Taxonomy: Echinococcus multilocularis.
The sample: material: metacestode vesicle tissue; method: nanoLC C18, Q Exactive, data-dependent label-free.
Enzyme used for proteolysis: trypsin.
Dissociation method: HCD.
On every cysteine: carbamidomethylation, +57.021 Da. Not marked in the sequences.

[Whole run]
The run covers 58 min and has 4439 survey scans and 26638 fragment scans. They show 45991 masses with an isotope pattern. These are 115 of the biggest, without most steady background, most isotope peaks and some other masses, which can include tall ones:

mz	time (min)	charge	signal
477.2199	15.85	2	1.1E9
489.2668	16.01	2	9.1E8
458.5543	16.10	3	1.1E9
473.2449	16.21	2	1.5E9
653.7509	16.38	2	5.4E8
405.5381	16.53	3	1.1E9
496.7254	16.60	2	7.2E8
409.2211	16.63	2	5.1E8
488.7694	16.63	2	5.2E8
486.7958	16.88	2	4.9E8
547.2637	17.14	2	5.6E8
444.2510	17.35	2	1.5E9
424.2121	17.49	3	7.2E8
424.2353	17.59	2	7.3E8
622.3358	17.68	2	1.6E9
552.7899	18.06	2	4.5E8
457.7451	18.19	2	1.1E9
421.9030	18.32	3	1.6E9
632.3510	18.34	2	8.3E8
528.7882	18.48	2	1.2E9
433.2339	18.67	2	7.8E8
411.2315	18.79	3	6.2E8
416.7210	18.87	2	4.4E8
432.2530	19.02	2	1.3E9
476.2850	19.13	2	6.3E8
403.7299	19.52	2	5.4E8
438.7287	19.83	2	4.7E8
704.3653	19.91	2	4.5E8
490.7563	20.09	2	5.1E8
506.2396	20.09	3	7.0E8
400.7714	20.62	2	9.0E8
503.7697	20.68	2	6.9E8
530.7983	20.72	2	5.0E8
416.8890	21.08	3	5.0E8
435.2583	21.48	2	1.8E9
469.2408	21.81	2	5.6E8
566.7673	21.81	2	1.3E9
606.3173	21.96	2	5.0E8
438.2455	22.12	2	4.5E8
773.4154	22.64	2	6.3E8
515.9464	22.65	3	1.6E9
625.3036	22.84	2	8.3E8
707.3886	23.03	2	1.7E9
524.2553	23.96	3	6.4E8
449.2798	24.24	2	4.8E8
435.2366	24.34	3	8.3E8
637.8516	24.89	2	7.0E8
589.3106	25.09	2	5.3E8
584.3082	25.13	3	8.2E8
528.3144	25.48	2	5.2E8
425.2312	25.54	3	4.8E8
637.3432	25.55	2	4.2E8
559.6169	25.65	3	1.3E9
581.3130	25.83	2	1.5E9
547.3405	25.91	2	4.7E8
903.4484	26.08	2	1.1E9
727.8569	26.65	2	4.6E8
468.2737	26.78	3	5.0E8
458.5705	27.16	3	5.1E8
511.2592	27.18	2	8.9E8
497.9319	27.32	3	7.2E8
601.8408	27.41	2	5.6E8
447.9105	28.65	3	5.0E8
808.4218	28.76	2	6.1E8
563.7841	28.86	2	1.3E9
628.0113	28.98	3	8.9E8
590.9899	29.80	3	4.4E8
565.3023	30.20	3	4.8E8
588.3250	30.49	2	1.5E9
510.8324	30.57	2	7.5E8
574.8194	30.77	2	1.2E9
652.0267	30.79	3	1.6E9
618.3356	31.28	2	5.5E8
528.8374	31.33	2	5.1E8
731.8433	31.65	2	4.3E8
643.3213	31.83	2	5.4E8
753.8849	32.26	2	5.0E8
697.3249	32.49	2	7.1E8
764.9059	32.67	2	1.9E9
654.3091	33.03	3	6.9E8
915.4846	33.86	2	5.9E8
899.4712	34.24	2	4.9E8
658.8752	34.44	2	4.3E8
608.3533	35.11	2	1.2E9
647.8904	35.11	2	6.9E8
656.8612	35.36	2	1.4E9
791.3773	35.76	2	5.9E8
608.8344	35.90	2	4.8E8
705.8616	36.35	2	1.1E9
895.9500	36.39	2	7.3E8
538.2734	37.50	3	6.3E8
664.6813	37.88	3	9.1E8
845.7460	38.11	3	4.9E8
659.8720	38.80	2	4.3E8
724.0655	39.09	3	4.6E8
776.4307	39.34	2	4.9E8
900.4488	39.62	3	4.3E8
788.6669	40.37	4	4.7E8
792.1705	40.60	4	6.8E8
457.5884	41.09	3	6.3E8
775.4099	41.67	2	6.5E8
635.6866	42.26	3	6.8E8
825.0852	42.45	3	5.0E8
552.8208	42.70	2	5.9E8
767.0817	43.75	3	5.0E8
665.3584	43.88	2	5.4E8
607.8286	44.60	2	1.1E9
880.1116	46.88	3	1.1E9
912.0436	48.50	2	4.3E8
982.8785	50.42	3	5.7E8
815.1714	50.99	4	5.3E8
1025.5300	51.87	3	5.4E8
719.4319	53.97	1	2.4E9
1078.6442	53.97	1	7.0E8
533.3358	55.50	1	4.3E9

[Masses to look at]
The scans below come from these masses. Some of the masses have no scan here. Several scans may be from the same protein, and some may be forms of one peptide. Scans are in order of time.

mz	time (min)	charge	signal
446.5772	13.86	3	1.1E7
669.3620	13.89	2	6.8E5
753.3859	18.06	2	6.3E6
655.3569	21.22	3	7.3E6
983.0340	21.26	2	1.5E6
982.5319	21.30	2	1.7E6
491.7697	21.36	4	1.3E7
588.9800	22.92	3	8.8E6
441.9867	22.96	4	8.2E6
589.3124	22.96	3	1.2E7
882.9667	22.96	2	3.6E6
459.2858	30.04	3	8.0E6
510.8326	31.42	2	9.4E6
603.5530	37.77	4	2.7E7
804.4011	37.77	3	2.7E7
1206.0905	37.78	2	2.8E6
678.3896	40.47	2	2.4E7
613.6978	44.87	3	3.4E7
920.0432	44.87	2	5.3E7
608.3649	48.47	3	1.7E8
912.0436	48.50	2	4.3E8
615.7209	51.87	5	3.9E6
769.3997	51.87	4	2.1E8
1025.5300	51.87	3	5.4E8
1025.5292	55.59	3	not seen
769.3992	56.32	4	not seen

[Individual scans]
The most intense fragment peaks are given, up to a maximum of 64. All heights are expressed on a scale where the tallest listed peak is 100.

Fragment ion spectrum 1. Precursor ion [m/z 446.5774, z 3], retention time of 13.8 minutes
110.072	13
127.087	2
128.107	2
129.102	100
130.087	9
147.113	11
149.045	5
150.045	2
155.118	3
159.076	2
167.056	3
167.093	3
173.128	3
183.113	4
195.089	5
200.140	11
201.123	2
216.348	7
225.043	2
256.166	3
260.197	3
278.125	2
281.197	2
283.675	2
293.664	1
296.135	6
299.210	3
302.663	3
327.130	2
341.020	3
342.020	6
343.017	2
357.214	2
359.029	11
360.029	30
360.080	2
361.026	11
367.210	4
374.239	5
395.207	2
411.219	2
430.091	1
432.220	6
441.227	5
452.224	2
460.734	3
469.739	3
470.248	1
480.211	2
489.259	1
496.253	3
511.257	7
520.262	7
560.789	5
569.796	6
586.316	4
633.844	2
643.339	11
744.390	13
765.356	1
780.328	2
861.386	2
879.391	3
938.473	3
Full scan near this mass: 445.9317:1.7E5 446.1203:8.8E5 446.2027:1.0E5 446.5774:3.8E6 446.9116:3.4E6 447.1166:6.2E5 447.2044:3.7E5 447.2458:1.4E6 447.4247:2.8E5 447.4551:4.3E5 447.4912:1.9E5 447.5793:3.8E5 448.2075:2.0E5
Leading candidate: AKVTGHTGPDNLK
Estimated probability: 99%
From: Malate dehydrogenase (EmuJ_001185000, A0A068Y0L2)
Peak identities: {"110.072": "imm(H)", "129.102": "y1-H2O", "130.087": "y1-NH3", "147.113": "y1", "183.113": "b2-NH3", "200.140": "b2", "260.197": "y2", "278.125": "internal TGH-H2O", "281.197": "b3-H2O", "293.664": "y5^2", "296.135": "internal TGH", "299.210": "b3", "327.130": "internal PDN", "357.214": "y3-NH3", "374.239": "y3", "432.220": "y8-H2O^2", "441.227": "y8^2", "460.734": "y9-H2O^2", "469.739": "y9^2", "511.257": "y10-H2O^2", "520.262": "y10^2", "560.789": "y11-H2O^2", "569.796": "y11^2", "586.316": "y5", "633.844": "y12^2", "643.339": "y6", "744.390": "y7", "938.473": "y9"}

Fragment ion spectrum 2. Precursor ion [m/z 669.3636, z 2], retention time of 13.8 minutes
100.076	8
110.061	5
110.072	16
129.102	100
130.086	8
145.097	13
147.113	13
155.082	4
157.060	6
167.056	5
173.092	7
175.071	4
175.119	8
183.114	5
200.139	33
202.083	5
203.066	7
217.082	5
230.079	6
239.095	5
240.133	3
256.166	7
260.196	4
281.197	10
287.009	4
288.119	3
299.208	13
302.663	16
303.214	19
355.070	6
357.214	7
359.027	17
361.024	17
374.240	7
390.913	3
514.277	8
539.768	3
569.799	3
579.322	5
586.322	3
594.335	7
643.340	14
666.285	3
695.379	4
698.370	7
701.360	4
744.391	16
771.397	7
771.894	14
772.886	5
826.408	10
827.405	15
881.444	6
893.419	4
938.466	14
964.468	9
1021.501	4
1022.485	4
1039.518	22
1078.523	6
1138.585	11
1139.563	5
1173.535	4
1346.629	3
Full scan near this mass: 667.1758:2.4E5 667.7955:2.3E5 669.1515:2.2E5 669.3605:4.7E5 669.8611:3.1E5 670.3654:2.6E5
Same neutral mass as scan 1, at another charge and at about the same time. Recurring here: scan 1's y1, y2, y3, y5, y6, y7, y9 and y11^2.
Leading candidate: AKVTGHTGPDNLK
Estimated probability: 99%
From: Malate dehydrogenase (EmuJ_001185000, A0A068Y0L2)
Peak identities: {"110.072": "imm(H)", "129.102": "y1-H2O", "130.086": "y1-NH3", "147.113": "y1", "183.114": "b2-NH3", "200.139": "b2", "260.196": "y2", "281.197": "b3-H2O", "299.208": "b3", "357.214": "y3-NH3", "374.240": "y3", "539.768": "b11^2", "569.799": "y11^2", "586.322": "y5", "594.335": "b6", "643.340": "y6", "695.379": "b7", "744.391": "y7", "881.444": "y8", "938.466": "y9", "1021.501": "y10-H2O", "1022.485": "y10-NH3", "1039.518": "y10", "1078.523": "b11", "1138.585": "y11"}

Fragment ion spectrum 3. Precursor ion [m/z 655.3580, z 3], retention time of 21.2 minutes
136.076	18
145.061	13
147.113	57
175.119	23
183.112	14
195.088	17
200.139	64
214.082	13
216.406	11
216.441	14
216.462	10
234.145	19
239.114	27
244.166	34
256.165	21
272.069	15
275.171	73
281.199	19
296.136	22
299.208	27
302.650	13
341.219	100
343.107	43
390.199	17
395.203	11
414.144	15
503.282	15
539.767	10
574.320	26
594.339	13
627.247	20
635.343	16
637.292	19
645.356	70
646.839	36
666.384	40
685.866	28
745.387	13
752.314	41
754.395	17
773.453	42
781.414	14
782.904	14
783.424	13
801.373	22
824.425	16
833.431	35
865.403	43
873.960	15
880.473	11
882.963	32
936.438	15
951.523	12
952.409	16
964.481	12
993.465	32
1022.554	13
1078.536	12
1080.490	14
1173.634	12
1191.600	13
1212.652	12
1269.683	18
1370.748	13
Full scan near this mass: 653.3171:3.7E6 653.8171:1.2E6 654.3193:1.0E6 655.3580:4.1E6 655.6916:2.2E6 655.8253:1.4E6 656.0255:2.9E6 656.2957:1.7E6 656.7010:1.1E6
Against scan 2, the neutral mass is about 626.34 Da heavier. Recurring here: that scan's b2, b3, b6, b11, b11^2 and y1. Moved by the same mass, divided by the ion's charge: that scan's y5 to 1212.652 (y12 here), y6 to 1269.683 (y13 here), y11^2 to 882.963 (y18^2 here).
Leading candidate: AKVTGHTGPDNLKAALDGAK
Estimated probability: 99%
From: Malate dehydrogenase (EmuJ_001185000, A0A068Y0L2)
Peak identities: {"147.113": "y1", "183.112": "b2-NH3", "195.088": "internal GH", "200.139": "b2", "239.114": "internal HT", "256.165": "internal AAL", "275.171": "y3", "281.199": "b3-H2O", "296.136": "internal TGH", "299.208": "b3", "390.199": "y4", "395.203": "internal VTGH", "503.282": "y5", "539.767": "b11^2", "574.320": "y6", "594.339": "b6", "635.343": "y13^2", "645.356": "y7", "685.866": "y14^2", "745.387": "y15-H2O^2", "754.395": "y15^2", "773.453": "y8", "782.904": "y16^2", "824.425": "y17-H2O^2", "833.431": "y17^2", "873.960": "b18^2", "882.963": "y18^2", "964.481": "b10", "1078.536": "b11", "1191.600": "b12", "1212.652": "y12", "1269.683": "y13"}
Probably mixed in: SGSSGAIDEEGFR [z=2] - b2 145.061, y1 175.119, y5 637.292, y7 865.403, y8 936.438, y9 993.465, y10 1080.490

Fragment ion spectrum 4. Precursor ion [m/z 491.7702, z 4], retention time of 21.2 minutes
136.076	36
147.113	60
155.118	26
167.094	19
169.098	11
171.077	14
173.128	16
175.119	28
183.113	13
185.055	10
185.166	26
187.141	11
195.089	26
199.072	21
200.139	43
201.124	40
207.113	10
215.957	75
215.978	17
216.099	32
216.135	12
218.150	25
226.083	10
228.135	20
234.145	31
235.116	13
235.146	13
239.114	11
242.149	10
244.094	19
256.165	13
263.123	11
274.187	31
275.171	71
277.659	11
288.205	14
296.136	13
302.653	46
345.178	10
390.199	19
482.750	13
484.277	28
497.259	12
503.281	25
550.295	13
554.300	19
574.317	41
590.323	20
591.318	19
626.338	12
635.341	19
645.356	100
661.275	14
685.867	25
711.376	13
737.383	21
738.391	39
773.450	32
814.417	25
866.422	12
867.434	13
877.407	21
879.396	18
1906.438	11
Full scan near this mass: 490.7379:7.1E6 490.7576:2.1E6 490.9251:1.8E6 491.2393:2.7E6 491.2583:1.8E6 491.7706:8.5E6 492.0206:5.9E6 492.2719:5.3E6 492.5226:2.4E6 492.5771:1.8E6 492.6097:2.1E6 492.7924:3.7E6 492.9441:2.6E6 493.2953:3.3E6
Same neutral mass as scan 3, at another charge and at about the same time. Shared peaks include scan 3's y3, y4, y5, y6, y7, y8, y13^2 and y14^2.
Leading candidate: AKVTGHTGPDNLKAALDGAK
Estimated probability: 99%
From: Malate dehydrogenase (EmuJ_001185000, A0A068Y0L2)
Peak identities: {"147.113": "y1", "183.113": "b2-NH3", "200.139": "b2", "201.124": "y2-NH3", "218.150": "y2", "244.094": "internal DGA", "256.165": "internal AAL", "275.171": "y3", "296.136": "internal TGH", "390.199": "y4", "482.750": "b10^2", "503.281": "y5", "574.317": "y6", "626.338": "y13-H2O^2", "635.341": "y13^2", "645.356": "y7", "685.867": "y14^2", "773.450": "y8"}

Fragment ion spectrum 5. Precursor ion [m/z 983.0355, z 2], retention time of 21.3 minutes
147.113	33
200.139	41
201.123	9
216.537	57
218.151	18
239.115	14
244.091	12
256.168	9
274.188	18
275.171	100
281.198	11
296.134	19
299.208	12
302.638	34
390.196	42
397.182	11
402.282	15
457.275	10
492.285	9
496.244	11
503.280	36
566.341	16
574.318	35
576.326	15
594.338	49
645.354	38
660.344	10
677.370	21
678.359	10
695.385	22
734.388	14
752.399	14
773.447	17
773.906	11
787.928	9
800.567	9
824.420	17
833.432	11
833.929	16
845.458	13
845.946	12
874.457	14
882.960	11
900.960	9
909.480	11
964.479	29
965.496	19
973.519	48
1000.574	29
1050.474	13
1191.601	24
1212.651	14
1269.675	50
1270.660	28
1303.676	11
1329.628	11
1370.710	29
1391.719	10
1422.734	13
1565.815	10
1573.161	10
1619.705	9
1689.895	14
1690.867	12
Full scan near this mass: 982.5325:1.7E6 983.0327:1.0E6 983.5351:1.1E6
Leading candidate: AKVTGHTGPDNLKAALDGAK isolated at M+1
Estimated probability: 99%
From: Malate dehydrogenase (EmuJ_001185000, A0A068Y0L2)
Peak identities: {"147.113": "y1", "200.139": "b2", "201.123": "y2-NH3", "218.151": "y2", "239.115": "internal HT", "244.091": "internal DGA", "275.171": "y3", "281.198": "b3-H2O", "296.134": "internal TGH", "299.208": "b3", "390.196": "y4", "397.182": "internal TGHT", "457.275": "b5", "492.285": "y10-NH3^2", "503.280": "y5", "566.341": "a6", "574.318": "y6", "576.326": "b6-H2O", "594.338": "b6", "645.354": "y7", "660.344": "b13^2", "677.370": "b7-H2O", "678.359": "b7-NH3", "695.385": "b7", "734.388": "b8-H2O", "752.399": "b8", "773.447": "y8", "773.906": "y16-H2O^2", "787.928": "b16^2", "824.420": "y17-H2O^2", "833.432": "y17^2", "833.929": "y17^2 isotope", "845.458": "b17^2", "874.457": "y18-NH3^2", "882.960": "y18^2", "900.960": "b19-NH3^2", "909.480": "b19^2", "964.479": "b10", "973.519": "parent-H2O^2", "1000.574": "y10", "1191.601": "b12", "1212.651": "y12", "1269.675": "y13", "1370.710": "y14", "1689.895": "b17"}

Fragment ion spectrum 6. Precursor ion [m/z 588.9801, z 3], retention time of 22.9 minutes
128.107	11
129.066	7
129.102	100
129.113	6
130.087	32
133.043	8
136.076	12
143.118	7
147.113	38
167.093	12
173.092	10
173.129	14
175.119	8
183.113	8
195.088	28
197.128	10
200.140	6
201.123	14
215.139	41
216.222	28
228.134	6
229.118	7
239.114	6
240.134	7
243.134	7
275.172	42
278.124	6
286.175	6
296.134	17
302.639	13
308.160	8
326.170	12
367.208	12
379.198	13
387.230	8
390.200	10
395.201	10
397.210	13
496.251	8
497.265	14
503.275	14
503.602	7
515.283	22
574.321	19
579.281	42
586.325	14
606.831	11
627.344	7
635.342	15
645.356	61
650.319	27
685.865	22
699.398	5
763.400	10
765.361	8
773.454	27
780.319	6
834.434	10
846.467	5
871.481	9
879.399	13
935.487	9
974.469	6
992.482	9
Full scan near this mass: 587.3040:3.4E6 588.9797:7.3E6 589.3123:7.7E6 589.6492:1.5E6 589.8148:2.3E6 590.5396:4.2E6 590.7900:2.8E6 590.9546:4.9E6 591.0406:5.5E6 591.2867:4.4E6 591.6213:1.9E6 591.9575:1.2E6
Relative to scan 4, this peptide measures about 199.13 Da lighter. Recurring here: that scan's y3, y4, y5, y6, y7, y8, y13^2 and y14^2.
Leading candidate: VTGHTGPDNLKAALDGAK
Estimated probability: 99%
From: Malate dehydrogenase (EmuJ_001185000, A0A068Y0L2)
Peak identities: {"129.066": "internal GA", "129.102": "y1-H2O", "130.087": "y1-NH3", "147.113": "y1", "167.093": "internal GH-CO", "173.129": "a2", "183.113": "b2-H2O", "195.088": "internal GH", "200.140": "y2-H2O", "201.123": "b2", "228.134": "internal NL", "229.118": "internal LD", "239.114": "internal HT", "240.134": "b3-H2O", "275.172": "y3", "278.124": "internal TGH-H2O", "296.134": "internal TGH", "367.208": "a4", "387.230": "y8^2", "390.200": "y4", "395.201": "b4", "496.251": "b5", "503.275": "y5", "574.321": "y6", "606.831": "y12^2", "627.344": "y7-H2O", "635.342": "y13^2", "645.356": "y7", "650.319": "b7", "685.865": "y14^2", "765.361": "b8", "773.454": "y8", "879.399": "b9", "974.469": "b10-H2O", "992.482": "b10"}
Probably mixed in: EITALAPSTM[Oxidation]K [z=2] - b2 243.134, y5 579.281, y7 763.400, y8 834.434, y9 935.487

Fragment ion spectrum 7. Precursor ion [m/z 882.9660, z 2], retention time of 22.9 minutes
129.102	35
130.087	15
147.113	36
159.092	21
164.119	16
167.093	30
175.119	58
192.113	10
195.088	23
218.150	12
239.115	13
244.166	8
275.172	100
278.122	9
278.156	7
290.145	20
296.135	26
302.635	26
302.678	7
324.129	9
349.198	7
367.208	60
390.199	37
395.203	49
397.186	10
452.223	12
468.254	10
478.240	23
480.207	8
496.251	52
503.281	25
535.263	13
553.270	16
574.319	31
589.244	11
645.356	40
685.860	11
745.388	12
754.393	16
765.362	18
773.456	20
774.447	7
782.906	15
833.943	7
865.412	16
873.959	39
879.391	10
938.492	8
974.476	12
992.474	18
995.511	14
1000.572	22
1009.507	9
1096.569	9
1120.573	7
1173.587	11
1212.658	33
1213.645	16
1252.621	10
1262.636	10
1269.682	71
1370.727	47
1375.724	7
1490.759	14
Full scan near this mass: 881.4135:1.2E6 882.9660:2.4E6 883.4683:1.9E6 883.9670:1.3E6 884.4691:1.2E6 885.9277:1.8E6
The same neutral mass as scan 6, in a different charge state and at about the same time. Shared peaks include that scan's y1, y3, y4, y5, y6, y7, y8 and y14^2.
Leading candidate: VTGHTGPDNLKAALDGAK
Estimated probability: 99%
From: Malate dehydrogenase (EmuJ_001185000, A0A068Y0L2)
Peak identities: {"129.102": "y1-H2O", "130.087": "y1-NH3", "147.113": "y1", "167.093": "internal GH-CO", "195.088": "internal GH", "218.150": "y2", "239.115": "internal HT", "275.172": "y3", "278.122": "internal TGH-H2O", "296.135": "internal TGH", "367.208": "a4", "390.199": "y4", "395.203": "b4", "397.186": "internal TGHT", "468.254": "a5", "478.240": "b5-H2O", "496.251": "b5", "503.281": "y5", "535.263": "b6-H2O", "553.270": "b6", "574.319": "y6", "645.356": "y7", "685.860": "y14^2", "745.388": "y15-H2O^2", "754.393": "y15^2", "765.362": "b8", "773.456": "y8", "782.906": "y16^2", "873.959": "parent-H2O^2", "879.391": "b9", "974.476": "b10-H2O", "992.474": "b10", "1000.572": "y10", "1120.573": "b11", "1173.587": "b12-H2O", "1212.658": "y12", "1262.636": "b13", "1269.682": "y13", "1370.727": "y14", "1375.724": "b14", "1490.759": "b15"}

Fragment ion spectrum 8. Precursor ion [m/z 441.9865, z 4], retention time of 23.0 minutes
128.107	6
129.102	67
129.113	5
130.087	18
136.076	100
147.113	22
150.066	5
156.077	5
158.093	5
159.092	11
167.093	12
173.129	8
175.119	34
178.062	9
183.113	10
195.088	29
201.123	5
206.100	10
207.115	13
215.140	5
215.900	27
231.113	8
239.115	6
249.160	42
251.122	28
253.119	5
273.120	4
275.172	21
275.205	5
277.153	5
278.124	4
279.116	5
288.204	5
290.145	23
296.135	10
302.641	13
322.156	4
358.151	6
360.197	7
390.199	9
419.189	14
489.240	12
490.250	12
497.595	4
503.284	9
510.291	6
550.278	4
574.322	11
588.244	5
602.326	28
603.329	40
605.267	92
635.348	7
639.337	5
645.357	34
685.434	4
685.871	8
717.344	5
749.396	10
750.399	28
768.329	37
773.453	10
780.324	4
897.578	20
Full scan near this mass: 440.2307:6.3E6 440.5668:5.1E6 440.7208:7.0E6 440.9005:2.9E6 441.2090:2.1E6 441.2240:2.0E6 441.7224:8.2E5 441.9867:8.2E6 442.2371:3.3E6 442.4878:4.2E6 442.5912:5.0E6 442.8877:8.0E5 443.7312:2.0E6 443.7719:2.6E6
Same neutral mass as scan 7, at another charge and at about the same time. Shared peaks include scan 7's y1, y3, y4, y5, y6, y7, y8 and y14^2.
Leading candidate: VTGHTGPDNLKAALDGAK
Estimated probability: 99%
From: Malate dehydrogenase (EmuJ_001185000, A0A068Y0L2)
Peak identities: {"129.102": "y1-H2O", "130.087": "y1-NH3", "147.113": "y1", "173.129": "a2", "183.113": "b2-H2O", "201.123": "b2", "275.172": "y3", "390.199": "y4", "497.595": "b15^3", "503.284": "y5", "574.322": "y6", "635.348": "y13^2", "645.357": "y7", "685.871": "y14^2", "773.453": "y8"}

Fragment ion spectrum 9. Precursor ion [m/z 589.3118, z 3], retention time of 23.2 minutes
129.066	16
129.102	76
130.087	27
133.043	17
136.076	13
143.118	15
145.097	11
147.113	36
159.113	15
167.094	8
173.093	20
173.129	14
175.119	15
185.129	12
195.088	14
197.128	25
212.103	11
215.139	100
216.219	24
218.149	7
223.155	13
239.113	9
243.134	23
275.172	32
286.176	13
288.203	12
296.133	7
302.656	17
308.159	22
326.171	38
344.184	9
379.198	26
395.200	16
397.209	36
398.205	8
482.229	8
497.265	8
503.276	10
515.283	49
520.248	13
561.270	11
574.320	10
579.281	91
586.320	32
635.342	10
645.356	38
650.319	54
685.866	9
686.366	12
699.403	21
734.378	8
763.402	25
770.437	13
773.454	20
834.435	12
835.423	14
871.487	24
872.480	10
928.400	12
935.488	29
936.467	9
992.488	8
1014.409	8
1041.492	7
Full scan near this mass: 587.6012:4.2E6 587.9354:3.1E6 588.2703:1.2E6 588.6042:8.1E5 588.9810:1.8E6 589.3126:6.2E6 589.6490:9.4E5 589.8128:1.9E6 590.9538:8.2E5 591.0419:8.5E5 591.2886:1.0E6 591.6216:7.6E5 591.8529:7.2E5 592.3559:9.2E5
Leading candidate: VTGHTGPDNLKAALDGAK isolated at M+1
Estimated probability: 99%
From: Malate dehydrogenase (EmuJ_001185000, A0A068Y0L2)
Peak identities: {"129.102": "y1-H2O", "130.087": "y1-NH3", "147.113": "y1", "173.129": "a2", "218.149": "y2", "275.172": "y3", "296.133": "internal TGH", "395.200": "b4", "503.276": "y5", "574.320": "y6", "635.342": "y13^2", "645.356": "y7", "650.319": "b7", "685.866": "y14^2", "686.366": "y14^2 isotope", "773.454": "y8", "992.488": "b10"}

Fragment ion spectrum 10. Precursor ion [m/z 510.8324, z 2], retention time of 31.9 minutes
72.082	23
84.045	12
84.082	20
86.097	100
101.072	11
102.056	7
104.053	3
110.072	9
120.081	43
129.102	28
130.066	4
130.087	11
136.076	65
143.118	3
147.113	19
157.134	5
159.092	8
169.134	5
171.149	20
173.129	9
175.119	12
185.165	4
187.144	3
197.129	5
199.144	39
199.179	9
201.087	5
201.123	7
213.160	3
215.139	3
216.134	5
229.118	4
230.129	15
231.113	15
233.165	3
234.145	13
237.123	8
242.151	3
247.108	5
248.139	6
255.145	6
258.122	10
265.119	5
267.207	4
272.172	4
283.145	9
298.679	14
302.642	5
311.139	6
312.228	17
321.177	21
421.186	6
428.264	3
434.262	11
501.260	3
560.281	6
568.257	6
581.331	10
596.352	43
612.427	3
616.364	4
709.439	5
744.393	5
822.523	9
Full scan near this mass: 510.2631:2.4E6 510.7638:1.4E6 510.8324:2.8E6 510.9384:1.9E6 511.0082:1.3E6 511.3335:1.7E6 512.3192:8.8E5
Leading candidate: VVIIPAGVPR
Estimated probability: 99%
From: Malate dehydrogenase (EmuJ_001185000, A0A068Y0L2)
Peak identities: {"72.082": "imm(V)", "86.097": "imm(L/I)", "171.149": "a2", "175.119": "y1", "199.144": "b2", "255.145": "y2-NH3", "272.172": "y2", "298.679": "y6^2", "312.228": "b3", "428.264": "y4", "596.352": "y6", "709.439": "y7", "822.523": "y8"}
Probably mixed in: QFYFLSSK [z=2] - y1 147.113, y2 234.145, y3 321.177, y4 434.262, y5 581.331, y6 744.393

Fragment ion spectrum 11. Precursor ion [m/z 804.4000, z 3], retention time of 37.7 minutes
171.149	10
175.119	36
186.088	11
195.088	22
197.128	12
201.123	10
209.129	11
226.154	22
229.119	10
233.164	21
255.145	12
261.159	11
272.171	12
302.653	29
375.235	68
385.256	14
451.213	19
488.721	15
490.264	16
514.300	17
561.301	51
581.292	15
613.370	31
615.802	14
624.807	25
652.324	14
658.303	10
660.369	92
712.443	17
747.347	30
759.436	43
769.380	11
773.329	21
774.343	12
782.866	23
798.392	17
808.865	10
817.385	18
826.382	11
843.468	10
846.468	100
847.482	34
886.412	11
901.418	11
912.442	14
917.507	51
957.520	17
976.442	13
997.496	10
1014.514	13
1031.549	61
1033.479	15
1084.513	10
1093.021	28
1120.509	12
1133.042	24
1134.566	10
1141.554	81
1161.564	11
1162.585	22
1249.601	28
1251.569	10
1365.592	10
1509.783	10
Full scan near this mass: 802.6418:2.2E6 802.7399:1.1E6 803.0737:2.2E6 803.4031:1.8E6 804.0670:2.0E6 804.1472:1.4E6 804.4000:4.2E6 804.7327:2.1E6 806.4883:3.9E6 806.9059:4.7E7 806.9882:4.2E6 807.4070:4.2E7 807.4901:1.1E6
Leading candidate: KPGMTRDDLFSMNASVVADLSR isolated at M+1
Estimated probability: 99%
From: Malate dehydrogenase (EmuJ_001185000, A0A068Y0L2)
Peak identities: {"175.119": "y1", "186.088": "internal NA", "201.123": "internal LS", "209.129": "b2-NH3", "226.154": "b2", "229.119": "internal DL", "233.164": "internal LF-CO", "261.159": "internal LF", "375.235": "y3", "451.213": "b8^2", "490.264": "y4", "561.301": "y5", "581.292": "b10^2", "615.802": "b11-H2O^2", "624.807": "b11^2", "658.303": "internal PGMTRD", "660.369": "y6", "747.347": "b13^2", "759.436": "y7", "774.343": "b14-NH3^2", "782.866": "b14^2", "798.392": "parent-NH3^3", "817.385": "b15-H2O^2", "826.382": "b15^2", "846.468": "y8", "901.418": "b8", "917.507": "y9", "1014.514": "b9", "1031.549": "y10", "1084.513": "y20-NH3^2", "1093.021": "y20^2", "1133.042": "y21-NH3^2", "1141.554": "y21^2", "1161.564": "b10", "1162.585": "y11", "1509.783": "y14"}

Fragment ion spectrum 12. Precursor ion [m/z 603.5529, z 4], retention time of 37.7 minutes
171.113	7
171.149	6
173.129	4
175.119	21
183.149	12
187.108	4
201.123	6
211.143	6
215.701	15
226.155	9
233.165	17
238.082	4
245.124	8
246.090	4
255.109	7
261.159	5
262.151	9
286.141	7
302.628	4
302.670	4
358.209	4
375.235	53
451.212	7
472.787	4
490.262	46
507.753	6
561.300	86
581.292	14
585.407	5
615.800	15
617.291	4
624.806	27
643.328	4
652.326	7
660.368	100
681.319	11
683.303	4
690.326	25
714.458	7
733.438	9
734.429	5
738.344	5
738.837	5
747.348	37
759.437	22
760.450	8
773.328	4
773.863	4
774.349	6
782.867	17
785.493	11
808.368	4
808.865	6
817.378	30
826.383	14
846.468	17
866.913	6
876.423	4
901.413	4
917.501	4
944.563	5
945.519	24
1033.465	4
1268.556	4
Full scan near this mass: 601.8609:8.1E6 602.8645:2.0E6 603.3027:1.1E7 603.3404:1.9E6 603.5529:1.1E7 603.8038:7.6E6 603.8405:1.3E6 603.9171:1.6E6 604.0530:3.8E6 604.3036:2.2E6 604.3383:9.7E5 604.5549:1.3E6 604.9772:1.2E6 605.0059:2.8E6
Leading candidate: KPGMTRDDLFSMNASVVADLSR isolated at M+1
Estimated probability: 99%
From: Malate dehydrogenase (EmuJ_001185000, A0A068Y0L2)
Peak identities: {"171.113": "internal VA", "173.129": "internal LS-CO", "175.119": "y1", "187.108": "internal SV", "201.123": "internal LS", "226.155": "b2", "233.165": "internal LF-CO", "245.124": "y2-NH3", "246.090": "internal MN", "261.159": "internal LF", "262.151": "y2", "286.141": "internal VAD", "358.209": "y3-NH3", "375.235": "y3", "451.212": "b8^2", "490.262": "y4", "507.753": "b9^2", "561.300": "y5", "581.292": "b10^2", "615.800": "b11-H2O^2", "624.806": "b11^2", "660.368": "y6", "681.319": "b12-H2O^2", "690.326": "b12^2", "738.344": "b13-H2O^2", "738.837": "b13-NH3^2", "747.348": "b13^2", "759.437": "y7", "773.863": "b14-H2O^2", "774.349": "b14-NH3^2", "782.867": "b14^2", "817.378": "b15-H2O^2", "826.383": "b15^2", "846.468": "y8", "866.913": "b16-H2O^2", "901.413": "b8", "917.501": "y9"}

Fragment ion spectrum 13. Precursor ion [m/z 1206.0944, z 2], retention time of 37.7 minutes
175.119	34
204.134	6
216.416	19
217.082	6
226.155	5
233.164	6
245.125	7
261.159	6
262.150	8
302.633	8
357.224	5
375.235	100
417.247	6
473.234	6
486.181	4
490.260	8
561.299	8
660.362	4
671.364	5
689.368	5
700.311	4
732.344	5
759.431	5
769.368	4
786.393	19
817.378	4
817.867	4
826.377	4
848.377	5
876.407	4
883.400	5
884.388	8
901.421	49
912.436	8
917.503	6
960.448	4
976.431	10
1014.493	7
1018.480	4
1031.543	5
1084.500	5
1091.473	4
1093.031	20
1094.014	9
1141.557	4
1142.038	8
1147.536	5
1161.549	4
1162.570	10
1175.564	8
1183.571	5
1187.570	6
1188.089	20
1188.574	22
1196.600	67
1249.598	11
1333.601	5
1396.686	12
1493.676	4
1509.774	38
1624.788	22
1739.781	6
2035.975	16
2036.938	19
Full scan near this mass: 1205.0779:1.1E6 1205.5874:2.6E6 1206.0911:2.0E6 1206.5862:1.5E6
Leading candidate: KPGMTRDDLFSMNASVVADLSR isolated at M+1
Estimated probability: 99%
From: Malate dehydrogenase (EmuJ_001185000, A0A068Y0L2)
Peak identities: {"175.119": "y1", "226.155": "b2", "233.164": "internal LF-CO", "245.125": "y2-NH3", "261.159": "internal LF", "262.150": "y2", "357.224": "y3-H2O", "375.235": "y3", "473.234": "y4-NH3", "490.260": "y4", "561.299": "y5", "660.362": "y6", "671.364": "b6", "759.431": "y7", "769.368": "b7-NH3", "786.393": "b7", "817.378": "b15-H2O^2", "817.867": "b15-NH3^2", "826.377": "b15^2", "883.400": "b8-H2O", "884.388": "b8-NH3", "901.421": "b8", "917.503": "y9", "1014.493": "b9", "1018.480": "b19^2", "1031.543": "y10", "1084.500": "y20-NH3^2", "1093.031": "y20^2", "1141.557": "y21^2", "1162.570": "y11", "1196.600": "parent-H2O^2", "1249.598": "y12", "1396.686": "y13", "1493.676": "b13", "1509.774": "y14", "1624.788": "y15", "2035.975": "b19"}

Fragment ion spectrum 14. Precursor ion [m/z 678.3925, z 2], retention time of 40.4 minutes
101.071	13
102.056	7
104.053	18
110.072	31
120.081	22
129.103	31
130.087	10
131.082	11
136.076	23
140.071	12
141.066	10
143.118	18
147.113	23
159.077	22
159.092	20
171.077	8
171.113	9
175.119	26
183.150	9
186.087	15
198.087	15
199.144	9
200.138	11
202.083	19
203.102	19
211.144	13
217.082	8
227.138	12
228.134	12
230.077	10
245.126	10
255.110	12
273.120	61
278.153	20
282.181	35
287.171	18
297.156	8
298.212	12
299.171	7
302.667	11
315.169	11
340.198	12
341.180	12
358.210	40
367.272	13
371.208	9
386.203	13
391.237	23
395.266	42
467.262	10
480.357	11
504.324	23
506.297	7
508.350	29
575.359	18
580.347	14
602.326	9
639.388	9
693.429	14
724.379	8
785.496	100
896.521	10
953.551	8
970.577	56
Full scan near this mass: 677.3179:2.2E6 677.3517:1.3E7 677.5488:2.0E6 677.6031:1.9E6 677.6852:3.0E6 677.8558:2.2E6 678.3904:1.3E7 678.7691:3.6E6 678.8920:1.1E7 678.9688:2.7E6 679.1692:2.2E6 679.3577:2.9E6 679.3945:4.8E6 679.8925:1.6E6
Leading candidate: ASGGIGQPLALLMK
Estimated probability: 99%
From: Malate dehydrogenase (EmuJ_001185000, A0A068Y0L2)
Peak identities: {"101.071": "imm(Q)", "104.053": "imm(M)", "129.103": "y1-H2O", "130.087": "y1-NH3", "131.082": "a2", "141.066": "b2-H2O", "147.113": "y1", "159.077": "b2", "198.087": "b3-H2O", "202.083": "internal SGG", "228.134": "internal GGI", "245.126": "a4", "255.110": "b4-H2O", "273.120": "b4", "278.153": "y2", "282.181": "internal PLA", "298.212": "internal LAL", "299.171": "internal IGQ", "315.169": "internal SGGI", "358.210": "a5", "386.203": "b5", "391.237": "y3", "395.266": "internal PLAL", "504.324": "y4", "508.350": "internal PLALL", "575.359": "y5", "639.388": "internal PLALLM", "785.496": "y7", "896.521": "y8-NH3", "953.551": "y9-NH3", "970.577": "y9"}

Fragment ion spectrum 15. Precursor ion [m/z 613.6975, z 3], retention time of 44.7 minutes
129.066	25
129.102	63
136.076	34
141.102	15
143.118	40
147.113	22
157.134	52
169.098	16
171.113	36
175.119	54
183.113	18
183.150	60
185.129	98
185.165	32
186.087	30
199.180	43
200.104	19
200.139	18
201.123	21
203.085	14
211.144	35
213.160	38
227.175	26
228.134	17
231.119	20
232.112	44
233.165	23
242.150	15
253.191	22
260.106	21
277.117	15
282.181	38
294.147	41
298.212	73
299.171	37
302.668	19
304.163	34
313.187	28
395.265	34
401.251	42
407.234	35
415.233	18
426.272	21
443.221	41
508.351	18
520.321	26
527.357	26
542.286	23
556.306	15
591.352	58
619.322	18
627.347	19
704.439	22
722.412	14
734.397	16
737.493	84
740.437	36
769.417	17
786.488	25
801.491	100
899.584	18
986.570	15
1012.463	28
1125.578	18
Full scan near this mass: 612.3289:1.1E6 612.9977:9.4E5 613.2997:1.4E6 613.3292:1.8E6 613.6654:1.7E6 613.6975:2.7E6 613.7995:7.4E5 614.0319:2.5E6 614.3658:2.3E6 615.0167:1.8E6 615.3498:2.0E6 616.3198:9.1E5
Leading candidate: IAILGASGGIGQPLALLM[Oxidation]K
Estimated probability: 99%
From: Malate dehydrogenase (EmuJ_001185000, A0A068Y0L2)
Peak identities: {"129.102": "y1-H2O", "147.113": "y1", "157.134": "a2", "185.129": "b2", "228.134": "internal GGI", "242.150": "internal LGA", "277.117": "y2-NH3", "282.181": "internal PLA", "294.147": "y2", "298.212": "b3", "299.171": "internal IGQ", "395.265": "internal PLAL", "401.251": "y7^2", "407.234": "y3", "508.351": "internal PLALL", "520.321": "y4", "527.357": "y5-CH4SO", "591.352": "y5", "704.439": "y6", "722.412": "b9-H2O", "737.493": "y7-CH4SO", "740.437": "b9", "801.491": "y7", "986.570": "y9"}

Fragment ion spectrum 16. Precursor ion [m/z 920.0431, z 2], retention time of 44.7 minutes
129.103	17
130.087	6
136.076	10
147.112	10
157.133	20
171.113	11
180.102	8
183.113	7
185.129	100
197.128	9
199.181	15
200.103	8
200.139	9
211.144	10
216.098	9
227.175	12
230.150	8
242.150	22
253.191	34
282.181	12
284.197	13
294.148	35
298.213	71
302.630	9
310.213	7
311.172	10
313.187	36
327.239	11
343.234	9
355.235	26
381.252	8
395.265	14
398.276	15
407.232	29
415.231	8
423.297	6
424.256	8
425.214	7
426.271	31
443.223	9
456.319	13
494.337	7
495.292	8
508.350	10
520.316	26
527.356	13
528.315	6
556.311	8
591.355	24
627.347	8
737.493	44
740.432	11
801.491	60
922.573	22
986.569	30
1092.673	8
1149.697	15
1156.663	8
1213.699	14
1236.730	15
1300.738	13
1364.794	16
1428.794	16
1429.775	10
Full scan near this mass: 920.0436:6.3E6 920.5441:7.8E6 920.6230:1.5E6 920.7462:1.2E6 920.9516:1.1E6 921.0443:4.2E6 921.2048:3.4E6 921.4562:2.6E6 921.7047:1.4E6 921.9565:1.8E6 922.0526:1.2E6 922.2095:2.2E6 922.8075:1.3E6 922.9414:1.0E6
The same neutral mass as scan 15, at another charge and at about the same time. The peaks in common include scan 15's b9, y1, y2, y3, y4, y5, y7 and y9.
Leading candidate: IAILGASGGIGQPLALLM[Oxidation]K
Estimated probability: 99%
From: Malate dehydrogenase (EmuJ_001185000, A0A068Y0L2)
Peak identities: {"129.103": "y1-H2O", "130.087": "y1-NH3", "147.112": "y1", "157.133": "a2", "171.113": "internal LG", "185.129": "b2", "199.181": "internal IL-CO", "211.144": "internal PL", "216.098": "internal GAS", "227.175": "internal IL", "230.150": "y2-CH4SO", "242.150": "internal LGA", "282.181": "internal PLA", "284.197": "internal ILG", "294.148": "y2", "298.213": "b3", "343.234": "y3-CH4SO", "355.235": "internal AILG", "395.265": "internal PLAL", "407.232": "y3", "456.319": "y4-CH4SO", "508.350": "internal PLALL", "520.316": "y4", "527.356": "y5-CH4SO", "591.355": "y5", "737.493": "y7-CH4SO", "740.432": "b9", "801.491": "y7", "922.573": "y9-CH4SO", "986.569": "y9", "1092.673": "y11-CH4SO", "1149.697": "y12-CH4SO", "1213.699": "y12", "1236.730": "y13-CH4SO", "1300.738": "y13", "1364.794": "y15-CH4SO", "1428.794": "y15"}

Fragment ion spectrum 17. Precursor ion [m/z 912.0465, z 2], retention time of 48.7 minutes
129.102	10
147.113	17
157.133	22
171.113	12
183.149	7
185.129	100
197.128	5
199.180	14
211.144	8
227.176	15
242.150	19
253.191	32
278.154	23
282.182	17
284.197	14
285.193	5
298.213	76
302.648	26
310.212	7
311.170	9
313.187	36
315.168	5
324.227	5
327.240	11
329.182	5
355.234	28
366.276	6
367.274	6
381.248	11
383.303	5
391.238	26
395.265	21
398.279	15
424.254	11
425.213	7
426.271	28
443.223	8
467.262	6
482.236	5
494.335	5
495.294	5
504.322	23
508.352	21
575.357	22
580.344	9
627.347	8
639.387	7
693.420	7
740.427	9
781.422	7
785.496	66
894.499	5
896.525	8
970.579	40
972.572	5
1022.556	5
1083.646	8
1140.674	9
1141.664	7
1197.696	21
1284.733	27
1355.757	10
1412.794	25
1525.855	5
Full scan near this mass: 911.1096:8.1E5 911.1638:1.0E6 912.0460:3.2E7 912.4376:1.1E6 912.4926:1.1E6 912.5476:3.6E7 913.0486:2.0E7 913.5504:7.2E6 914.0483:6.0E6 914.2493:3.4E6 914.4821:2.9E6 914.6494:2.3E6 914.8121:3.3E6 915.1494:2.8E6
Against scan 15, the neutral mass is about 15.99 Da lighter. Shared peaks include that scan's b2, b3, b9 and y1. Shifted by that mass: that scan's y2 to 278.154, y3 to 391.238, y4 to 504.322, y5 to 575.357, y7 to 785.496.
Leading candidate: IAILGASGGIGQPLALLMK
Estimated probability: 99%
From: Malate dehydrogenase (EmuJ_001185000, A0A068Y0L2)
Peak identities: {"129.102": "y1-H2O", "147.113": "y1", "157.133": "a2", "171.113": "internal LG", "183.149": "internal PL-CO", "185.129": "b2", "199.180": "internal IL-CO", "211.144": "internal PL", "227.176": "internal IL", "242.150": "internal LGA", "278.154": "y2", "282.182": "internal PLA", "284.197": "internal ILG", "298.213": "b3", "315.168": "internal SGGI", "329.182": "internal LGAS", "355.234": "internal AILG", "391.238": "y3", "395.265": "internal PLAL", "504.322": "y4", "508.352": "internal PLALL", "575.357": "y5", "639.387": "internal PLALLM", "740.427": "b9", "785.496": "y7", "896.525": "y8-NH3", "970.579": "y9", "1083.646": "y10", "1140.674": "y11", "1197.696": "y12", "1284.733": "y13", "1355.757": "y14", "1412.794": "y15"}

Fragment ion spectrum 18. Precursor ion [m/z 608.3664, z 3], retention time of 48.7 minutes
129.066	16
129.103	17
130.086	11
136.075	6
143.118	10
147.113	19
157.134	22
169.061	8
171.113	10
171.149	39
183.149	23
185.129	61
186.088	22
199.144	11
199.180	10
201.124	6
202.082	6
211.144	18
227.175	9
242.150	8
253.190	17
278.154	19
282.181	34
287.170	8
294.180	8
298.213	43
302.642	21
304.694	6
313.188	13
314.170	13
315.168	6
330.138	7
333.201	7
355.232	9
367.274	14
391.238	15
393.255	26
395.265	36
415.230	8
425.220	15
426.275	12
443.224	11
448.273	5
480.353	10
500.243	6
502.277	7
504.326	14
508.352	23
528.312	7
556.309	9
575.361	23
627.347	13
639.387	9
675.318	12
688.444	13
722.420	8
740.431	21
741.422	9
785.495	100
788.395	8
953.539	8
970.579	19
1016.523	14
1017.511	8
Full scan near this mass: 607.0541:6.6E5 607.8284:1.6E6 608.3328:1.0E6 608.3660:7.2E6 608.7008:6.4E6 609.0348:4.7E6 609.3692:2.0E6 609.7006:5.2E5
Same neutral mass as scan 17, in a different charge state and at about the same time. Recurring here: that scan's b9, y1, y2, y3, y4, y5, y7 and y9.
Leading candidate: IAILGASGGIGQPLALLMK
Estimated probability: 99%
From: Malate dehydrogenase (EmuJ_001185000, A0A068Y0L2)
Peak identities: {"129.066": "internal GA", "129.103": "y1-H2O", "130.086": "y1-NH3", "143.118": "internal LG-CO", "147.113": "y1", "157.134": "a2", "171.113": "internal LG", "183.149": "internal PL-CO", "185.129": "b2", "186.088": "internal GQ", "199.180": "internal IL-CO", "202.082": "internal SGG", "211.144": "internal PL", "227.175": "internal IL", "242.150": "internal LGA", "278.154": "y2", "282.181": "internal PLA", "298.213": "b3", "315.168": "internal SGGI", "355.232": "internal AILG", "391.238": "y3", "393.255": "y7^2", "395.265": "internal PLAL", "504.326": "y4", "508.352": "internal PLALL", "575.361": "y5", "639.387": "internal PLALLM", "688.444": "y6", "722.420": "b9-H2O", "740.431": "b9", "785.495": "y7", "970.579": "y9"}

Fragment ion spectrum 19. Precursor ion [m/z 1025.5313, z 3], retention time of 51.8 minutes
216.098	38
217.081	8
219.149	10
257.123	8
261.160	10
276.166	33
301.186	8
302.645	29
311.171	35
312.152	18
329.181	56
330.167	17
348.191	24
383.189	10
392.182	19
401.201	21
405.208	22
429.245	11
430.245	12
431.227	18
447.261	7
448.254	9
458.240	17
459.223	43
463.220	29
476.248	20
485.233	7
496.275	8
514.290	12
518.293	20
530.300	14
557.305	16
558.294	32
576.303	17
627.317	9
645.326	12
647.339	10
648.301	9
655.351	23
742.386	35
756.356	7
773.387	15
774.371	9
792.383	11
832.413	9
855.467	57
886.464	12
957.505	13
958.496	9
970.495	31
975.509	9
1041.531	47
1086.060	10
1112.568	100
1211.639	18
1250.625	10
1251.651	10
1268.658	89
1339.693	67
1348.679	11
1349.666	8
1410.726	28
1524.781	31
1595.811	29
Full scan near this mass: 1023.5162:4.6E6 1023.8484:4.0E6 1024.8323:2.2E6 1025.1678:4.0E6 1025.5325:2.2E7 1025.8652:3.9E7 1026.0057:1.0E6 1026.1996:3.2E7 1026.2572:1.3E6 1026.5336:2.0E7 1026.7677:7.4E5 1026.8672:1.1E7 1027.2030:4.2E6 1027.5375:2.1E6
Leading candidate: QSLFVSEIALYDIANAAGVAADLSHIETR
Estimated probability: 99%
From: Malate dehydrogenase (EmuJ_001185000, A0A068Y0L2)
Peak identities: {"216.098": "b2", "217.081": "internal SE", "257.123": "internal ANA", "261.160": "internal LF", "276.166": "y2", "301.186": "a3", "311.171": "b3-H2O", "312.152": "b3-NH3", "329.181": "b3", "330.167": "internal SEI", "348.191": "internal SLF", "392.182": "internal LYD", "401.201": "internal SEIA", "405.208": "y3", "447.261": "internal SLFV", "448.254": "a4", "458.240": "b4-H2O", "459.223": "b4-NH3", "463.220": "internal FVSE", "476.248": "b4", "518.293": "y4", "557.305": "b5-H2O", "558.294": "b5-NH3", "645.326": "b6-NH3", "655.351": "y5", "742.386": "y6", "773.387": "b7-H2O", "774.371": "b7-NH3", "855.467": "y7", "886.464": "b8-H2O", "957.505": "b9-H2O", "958.496": "b9-NH3", "970.495": "y8", "975.509": "b9", "1041.531": "y9", "1086.060": "y21^2", "1112.568": "y10", "1211.639": "y11", "1250.625": "y24^2", "1251.651": "b11", "1268.658": "y12", "1339.693": "y13", "1348.679": "b12-H2O", "1349.666": "b12-NH3", "1410.726": "y14", "1524.781": "y15", "1595.811": "y16"}

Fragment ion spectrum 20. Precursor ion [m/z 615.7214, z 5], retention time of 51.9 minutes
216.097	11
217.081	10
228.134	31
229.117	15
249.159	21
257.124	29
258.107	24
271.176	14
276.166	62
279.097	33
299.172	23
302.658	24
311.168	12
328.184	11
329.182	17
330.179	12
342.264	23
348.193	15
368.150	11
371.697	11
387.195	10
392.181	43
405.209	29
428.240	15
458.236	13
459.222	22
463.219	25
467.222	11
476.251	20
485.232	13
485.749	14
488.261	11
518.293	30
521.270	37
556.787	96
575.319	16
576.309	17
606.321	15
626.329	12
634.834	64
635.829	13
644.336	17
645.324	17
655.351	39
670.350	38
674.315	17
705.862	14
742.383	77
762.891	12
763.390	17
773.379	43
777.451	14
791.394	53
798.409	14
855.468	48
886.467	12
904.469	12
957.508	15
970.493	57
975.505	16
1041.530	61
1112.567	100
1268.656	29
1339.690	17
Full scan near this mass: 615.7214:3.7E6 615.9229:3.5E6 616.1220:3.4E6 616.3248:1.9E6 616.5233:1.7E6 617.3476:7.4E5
The same neutral mass as scan 19, in a different charge state and at about the same time. Shared peaks include scan 19's y5, y6, y7, y8, y9, y10, y12 and y13.
Leading candidate: QSLFVSEIALYDIANAAGVAADLSHIETR
Estimated probability: 99%
From: Malate dehydrogenase (EmuJ_001185000, A0A068Y0L2)
Peak identities: {"216.097": "b2", "217.081": "internal SE", "228.134": "internal AGV", "229.117": "internal DI", "257.124": "internal ANA", "258.107": "internal AAD", "276.166": "y2", "279.097": "internal YD", "299.172": "internal IAN", "311.168": "b3-H2O", "329.182": "b3", "330.179": "internal SLF-H2O", "348.193": "internal SLF", "371.697": "y6^2", "387.195": "y3-H2O", "392.181": "internal LYD", "405.209": "y3", "428.240": "y7^2", "458.236": "b4-H2O", "459.222": "b4-NH3", "463.219": "internal FVSE", "467.222": "internal SHIE", "476.251": "b4", "485.749": "y8^2", "518.293": "y4", "521.270": "y9^2", "556.787": "y10^2", "575.319": "b5", "606.321": "y11^2", "634.834": "y12^2", "644.336": "b6-H2O", "645.324": "b6-NH3", "655.351": "y5", "670.350": "y13^2", "705.862": "y14^2", "742.383": "y6", "762.891": "y15^2", "763.390": "y15^2 isotope", "773.379": "b7-H2O", "791.394": "b7", "798.409": "y16^2", "855.468": "y7", "886.467": "b8-H2O", "904.469": "b8", "957.508": "b9-H2O", "970.493": "y8", "975.505": "b9", "1041.530": "y9", "1112.567": "y10", "1268.656": "y12", "1339.690": "y13"}

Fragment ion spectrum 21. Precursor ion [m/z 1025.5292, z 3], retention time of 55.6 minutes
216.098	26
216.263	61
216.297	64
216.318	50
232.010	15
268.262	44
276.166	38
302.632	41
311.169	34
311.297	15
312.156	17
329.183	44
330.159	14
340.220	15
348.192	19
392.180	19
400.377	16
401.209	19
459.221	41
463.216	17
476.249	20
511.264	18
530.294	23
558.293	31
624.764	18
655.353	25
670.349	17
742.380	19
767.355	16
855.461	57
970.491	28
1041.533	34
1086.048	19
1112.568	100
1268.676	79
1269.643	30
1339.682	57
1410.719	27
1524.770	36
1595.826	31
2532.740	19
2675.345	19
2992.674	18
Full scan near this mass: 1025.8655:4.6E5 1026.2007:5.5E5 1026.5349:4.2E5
Same neutral mass as scan 20, at another charge, but 4 min later. Recurring here: scan 20's y6, y7, y8, y9, y10, y12, y13 and y13^2.
Leading candidate: QSLFVSEIALYDIANAAGVAADLSHIETR
Estimated probability: 99%
From: Malate dehydrogenase (EmuJ_001185000, A0A068Y0L2)
Peak identities: {"216.098": "b2", "276.166": "y2", "311.169": "b3-H2O", "312.156": "b3-NH3", "329.183": "b3", "348.192": "internal SLF", "392.180": "internal LYD", "459.221": "b4-NH3", "463.216": "internal FVSE", "476.249": "b4", "558.293": "b5-NH3", "655.353": "y5", "670.349": "y13^2", "742.380": "y6", "855.461": "y7", "970.491": "y8", "1041.533": "y9", "1086.048": "y21^2", "1112.568": "y10", "1268.676": "y12", "1339.682": "y13", "1410.719": "y14", "1524.770": "y15", "1595.826": "y16"}

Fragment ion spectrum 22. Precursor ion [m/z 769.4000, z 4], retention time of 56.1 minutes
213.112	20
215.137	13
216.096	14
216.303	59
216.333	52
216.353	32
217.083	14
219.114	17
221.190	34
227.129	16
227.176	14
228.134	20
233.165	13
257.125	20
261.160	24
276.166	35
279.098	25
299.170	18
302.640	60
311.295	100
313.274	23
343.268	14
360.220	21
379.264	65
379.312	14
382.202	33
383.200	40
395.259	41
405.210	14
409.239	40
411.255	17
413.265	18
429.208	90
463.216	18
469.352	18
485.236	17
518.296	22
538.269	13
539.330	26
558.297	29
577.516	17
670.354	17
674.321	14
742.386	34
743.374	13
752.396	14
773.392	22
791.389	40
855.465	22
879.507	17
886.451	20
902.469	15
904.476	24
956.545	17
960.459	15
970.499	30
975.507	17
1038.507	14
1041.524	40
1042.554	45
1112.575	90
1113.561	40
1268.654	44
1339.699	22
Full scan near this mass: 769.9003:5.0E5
Same neutral mass as scan 20, at another charge, but 4 min later. The peaks in common include that scan's y6, y7, y8, y9, y10, y12, y13 and y13^2.
Leading candidate: QSLFVSEIALYDIANAAGVAADLSHIETR
Estimated probability: 99%
From: Malate dehydrogenase (EmuJ_001185000, A0A068Y0L2)
Peak identities: {"216.096": "b2", "228.134": "internal AGV", "257.125": "internal ANA", "276.166": "y2", "299.170": "internal IAN", "405.210": "y3", "463.216": "internal FVSE", "518.296": "y4", "558.297": "b5-NH3", "670.354": "y13^2", "742.386": "y6", "773.392": "b7-H2O", "791.389": "b7", "855.465": "y7", "886.451": "b8-H2O", "904.476": "b8", "970.499": "y8", "975.507": "b9", "1041.524": "y9", "1112.575": "y10", "1268.654": "y12", "1339.699": "y13"}

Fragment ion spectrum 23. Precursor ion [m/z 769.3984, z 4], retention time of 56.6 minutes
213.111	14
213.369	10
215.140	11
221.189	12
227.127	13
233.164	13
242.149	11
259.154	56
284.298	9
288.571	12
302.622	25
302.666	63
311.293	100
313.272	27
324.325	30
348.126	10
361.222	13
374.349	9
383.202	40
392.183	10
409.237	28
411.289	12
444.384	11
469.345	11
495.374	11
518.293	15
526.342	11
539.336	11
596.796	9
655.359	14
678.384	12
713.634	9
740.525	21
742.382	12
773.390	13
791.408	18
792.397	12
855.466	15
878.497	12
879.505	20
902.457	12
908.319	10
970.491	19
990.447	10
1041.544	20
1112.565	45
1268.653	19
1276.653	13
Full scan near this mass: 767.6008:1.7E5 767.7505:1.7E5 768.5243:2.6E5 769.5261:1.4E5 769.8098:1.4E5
The same neutral mass as scan 21, in a different charge state. Recurring here: scan 21's y5, y6, y7, y8, y9, y10 and y12.
Leading candidate: QSLFVSEIALYDIANAAGVAADLSHIETR
Estimated probability: 90%
From: Malate dehydrogenase (EmuJ_001185000, A0A068Y0L2)
Peak identities: {"242.149": "internal VAA", "392.183": "internal LYD", "518.293": "y4", "655.359": "y5", "742.382": "y6", "773.390": "b7-H2O", "855.466": "y7", "970.491": "y8", "1041.544": "y9", "1112.565": "y10", "1268.653": "y12"}

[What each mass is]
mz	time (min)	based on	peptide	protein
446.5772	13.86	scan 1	AKVTGHTGPDNLK	Malate dehydrogenase (A0A068Y0L2)
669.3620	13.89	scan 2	AKVTGHTGPDNLK	Malate dehydrogenase (A0A068Y0L2)
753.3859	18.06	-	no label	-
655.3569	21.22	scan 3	AKVTGHTGPDNLKAALDGAK	Malate dehydrogenase (A0A068Y0L2)
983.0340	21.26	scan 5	AKVTGHTGPDNLKAALDGAK isolated at M+1	Malate dehydrogenase (A0A068Y0L2)
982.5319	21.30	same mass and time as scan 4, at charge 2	AKVTGHTGPDNLKAALDGAK	Malate dehydrogenase (A0A068Y0L2)
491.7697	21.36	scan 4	AKVTGHTGPDNLKAALDGAK	Malate dehydrogenase (A0A068Y0L2)
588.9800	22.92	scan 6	VTGHTGPDNLKAALDGAK	Malate dehydrogenase (A0A068Y0L2)
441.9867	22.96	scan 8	VTGHTGPDNLKAALDGAK	Malate dehydrogenase (A0A068Y0L2)
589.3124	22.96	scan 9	VTGHTGPDNLKAALDGAK isolated at M+1	Malate dehydrogenase (A0A068Y0L2)
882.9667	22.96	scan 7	VTGHTGPDNLKAALDGAK	Malate dehydrogenase (A0A068Y0L2)
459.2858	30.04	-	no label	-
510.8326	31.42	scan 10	VVIIPAGVPR	Malate dehydrogenase (A0A068Y0L2)
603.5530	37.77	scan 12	KPGMTRDDLFSMNASVVADLSR isolated at M+1	Malate dehydrogenase (A0A068Y0L2)
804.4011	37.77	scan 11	KPGMTRDDLFSMNASVVADLSR isolated at M+1	Malate dehydrogenase (A0A068Y0L2)
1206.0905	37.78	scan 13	KPGMTRDDLFSMNASVVADLSR isolated at M+1	Malate dehydrogenase (A0A068Y0L2)
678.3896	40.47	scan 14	ASGGIGQPLALLMK	Malate dehydrogenase (A0A068Y0L2)
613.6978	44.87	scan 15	IAILGASGGIGQPLALLM[Oxidation]K	Malate dehydrogenase (A0A068Y0L2)
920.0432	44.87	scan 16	IAILGASGGIGQPLALLM[Oxidation]K	Malate dehydrogenase (A0A068Y0L2)
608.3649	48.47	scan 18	IAILGASGGIGQPLALLMK	Malate dehydrogenase (A0A068Y0L2)
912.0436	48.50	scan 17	IAILGASGGIGQPLALLMK	Malate dehydrogenase (A0A068Y0L2)
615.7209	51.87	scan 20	QSLFVSEIALYDIANAAGVAADLSHIETR	Malate dehydrogenase (A0A068Y0L2)
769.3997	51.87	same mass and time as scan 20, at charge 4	QSLFVSEIALYDIANAAGVAADLSHIETR	Malate dehydrogenase (A0A068Y0L2)
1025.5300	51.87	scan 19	QSLFVSEIALYDIANAAGVAADLSHIETR	Malate dehydrogenase (A0A068Y0L2)
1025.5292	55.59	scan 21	QSLFVSEIALYDIANAAGVAADLSHIETR	Malate dehydrogenase (A0A068Y0L2)
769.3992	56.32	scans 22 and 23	QSLFVSEIALYDIANAAGVAADLSHIETR	Malate dehydrogenase (A0A068Y0L2)

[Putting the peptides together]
- Scans 1, 2, 3, 4, 5, 6, 7, 8, 9, 10, 11, 12, 13, 14, 15, 16, 17, 18, 19, 20, 21, 22 and 23: 8 peptides of Malate dehydrogenase (EmuJ_001185000, A0A068Y0L2). These scans cover residues 28-127 of its 338 residues.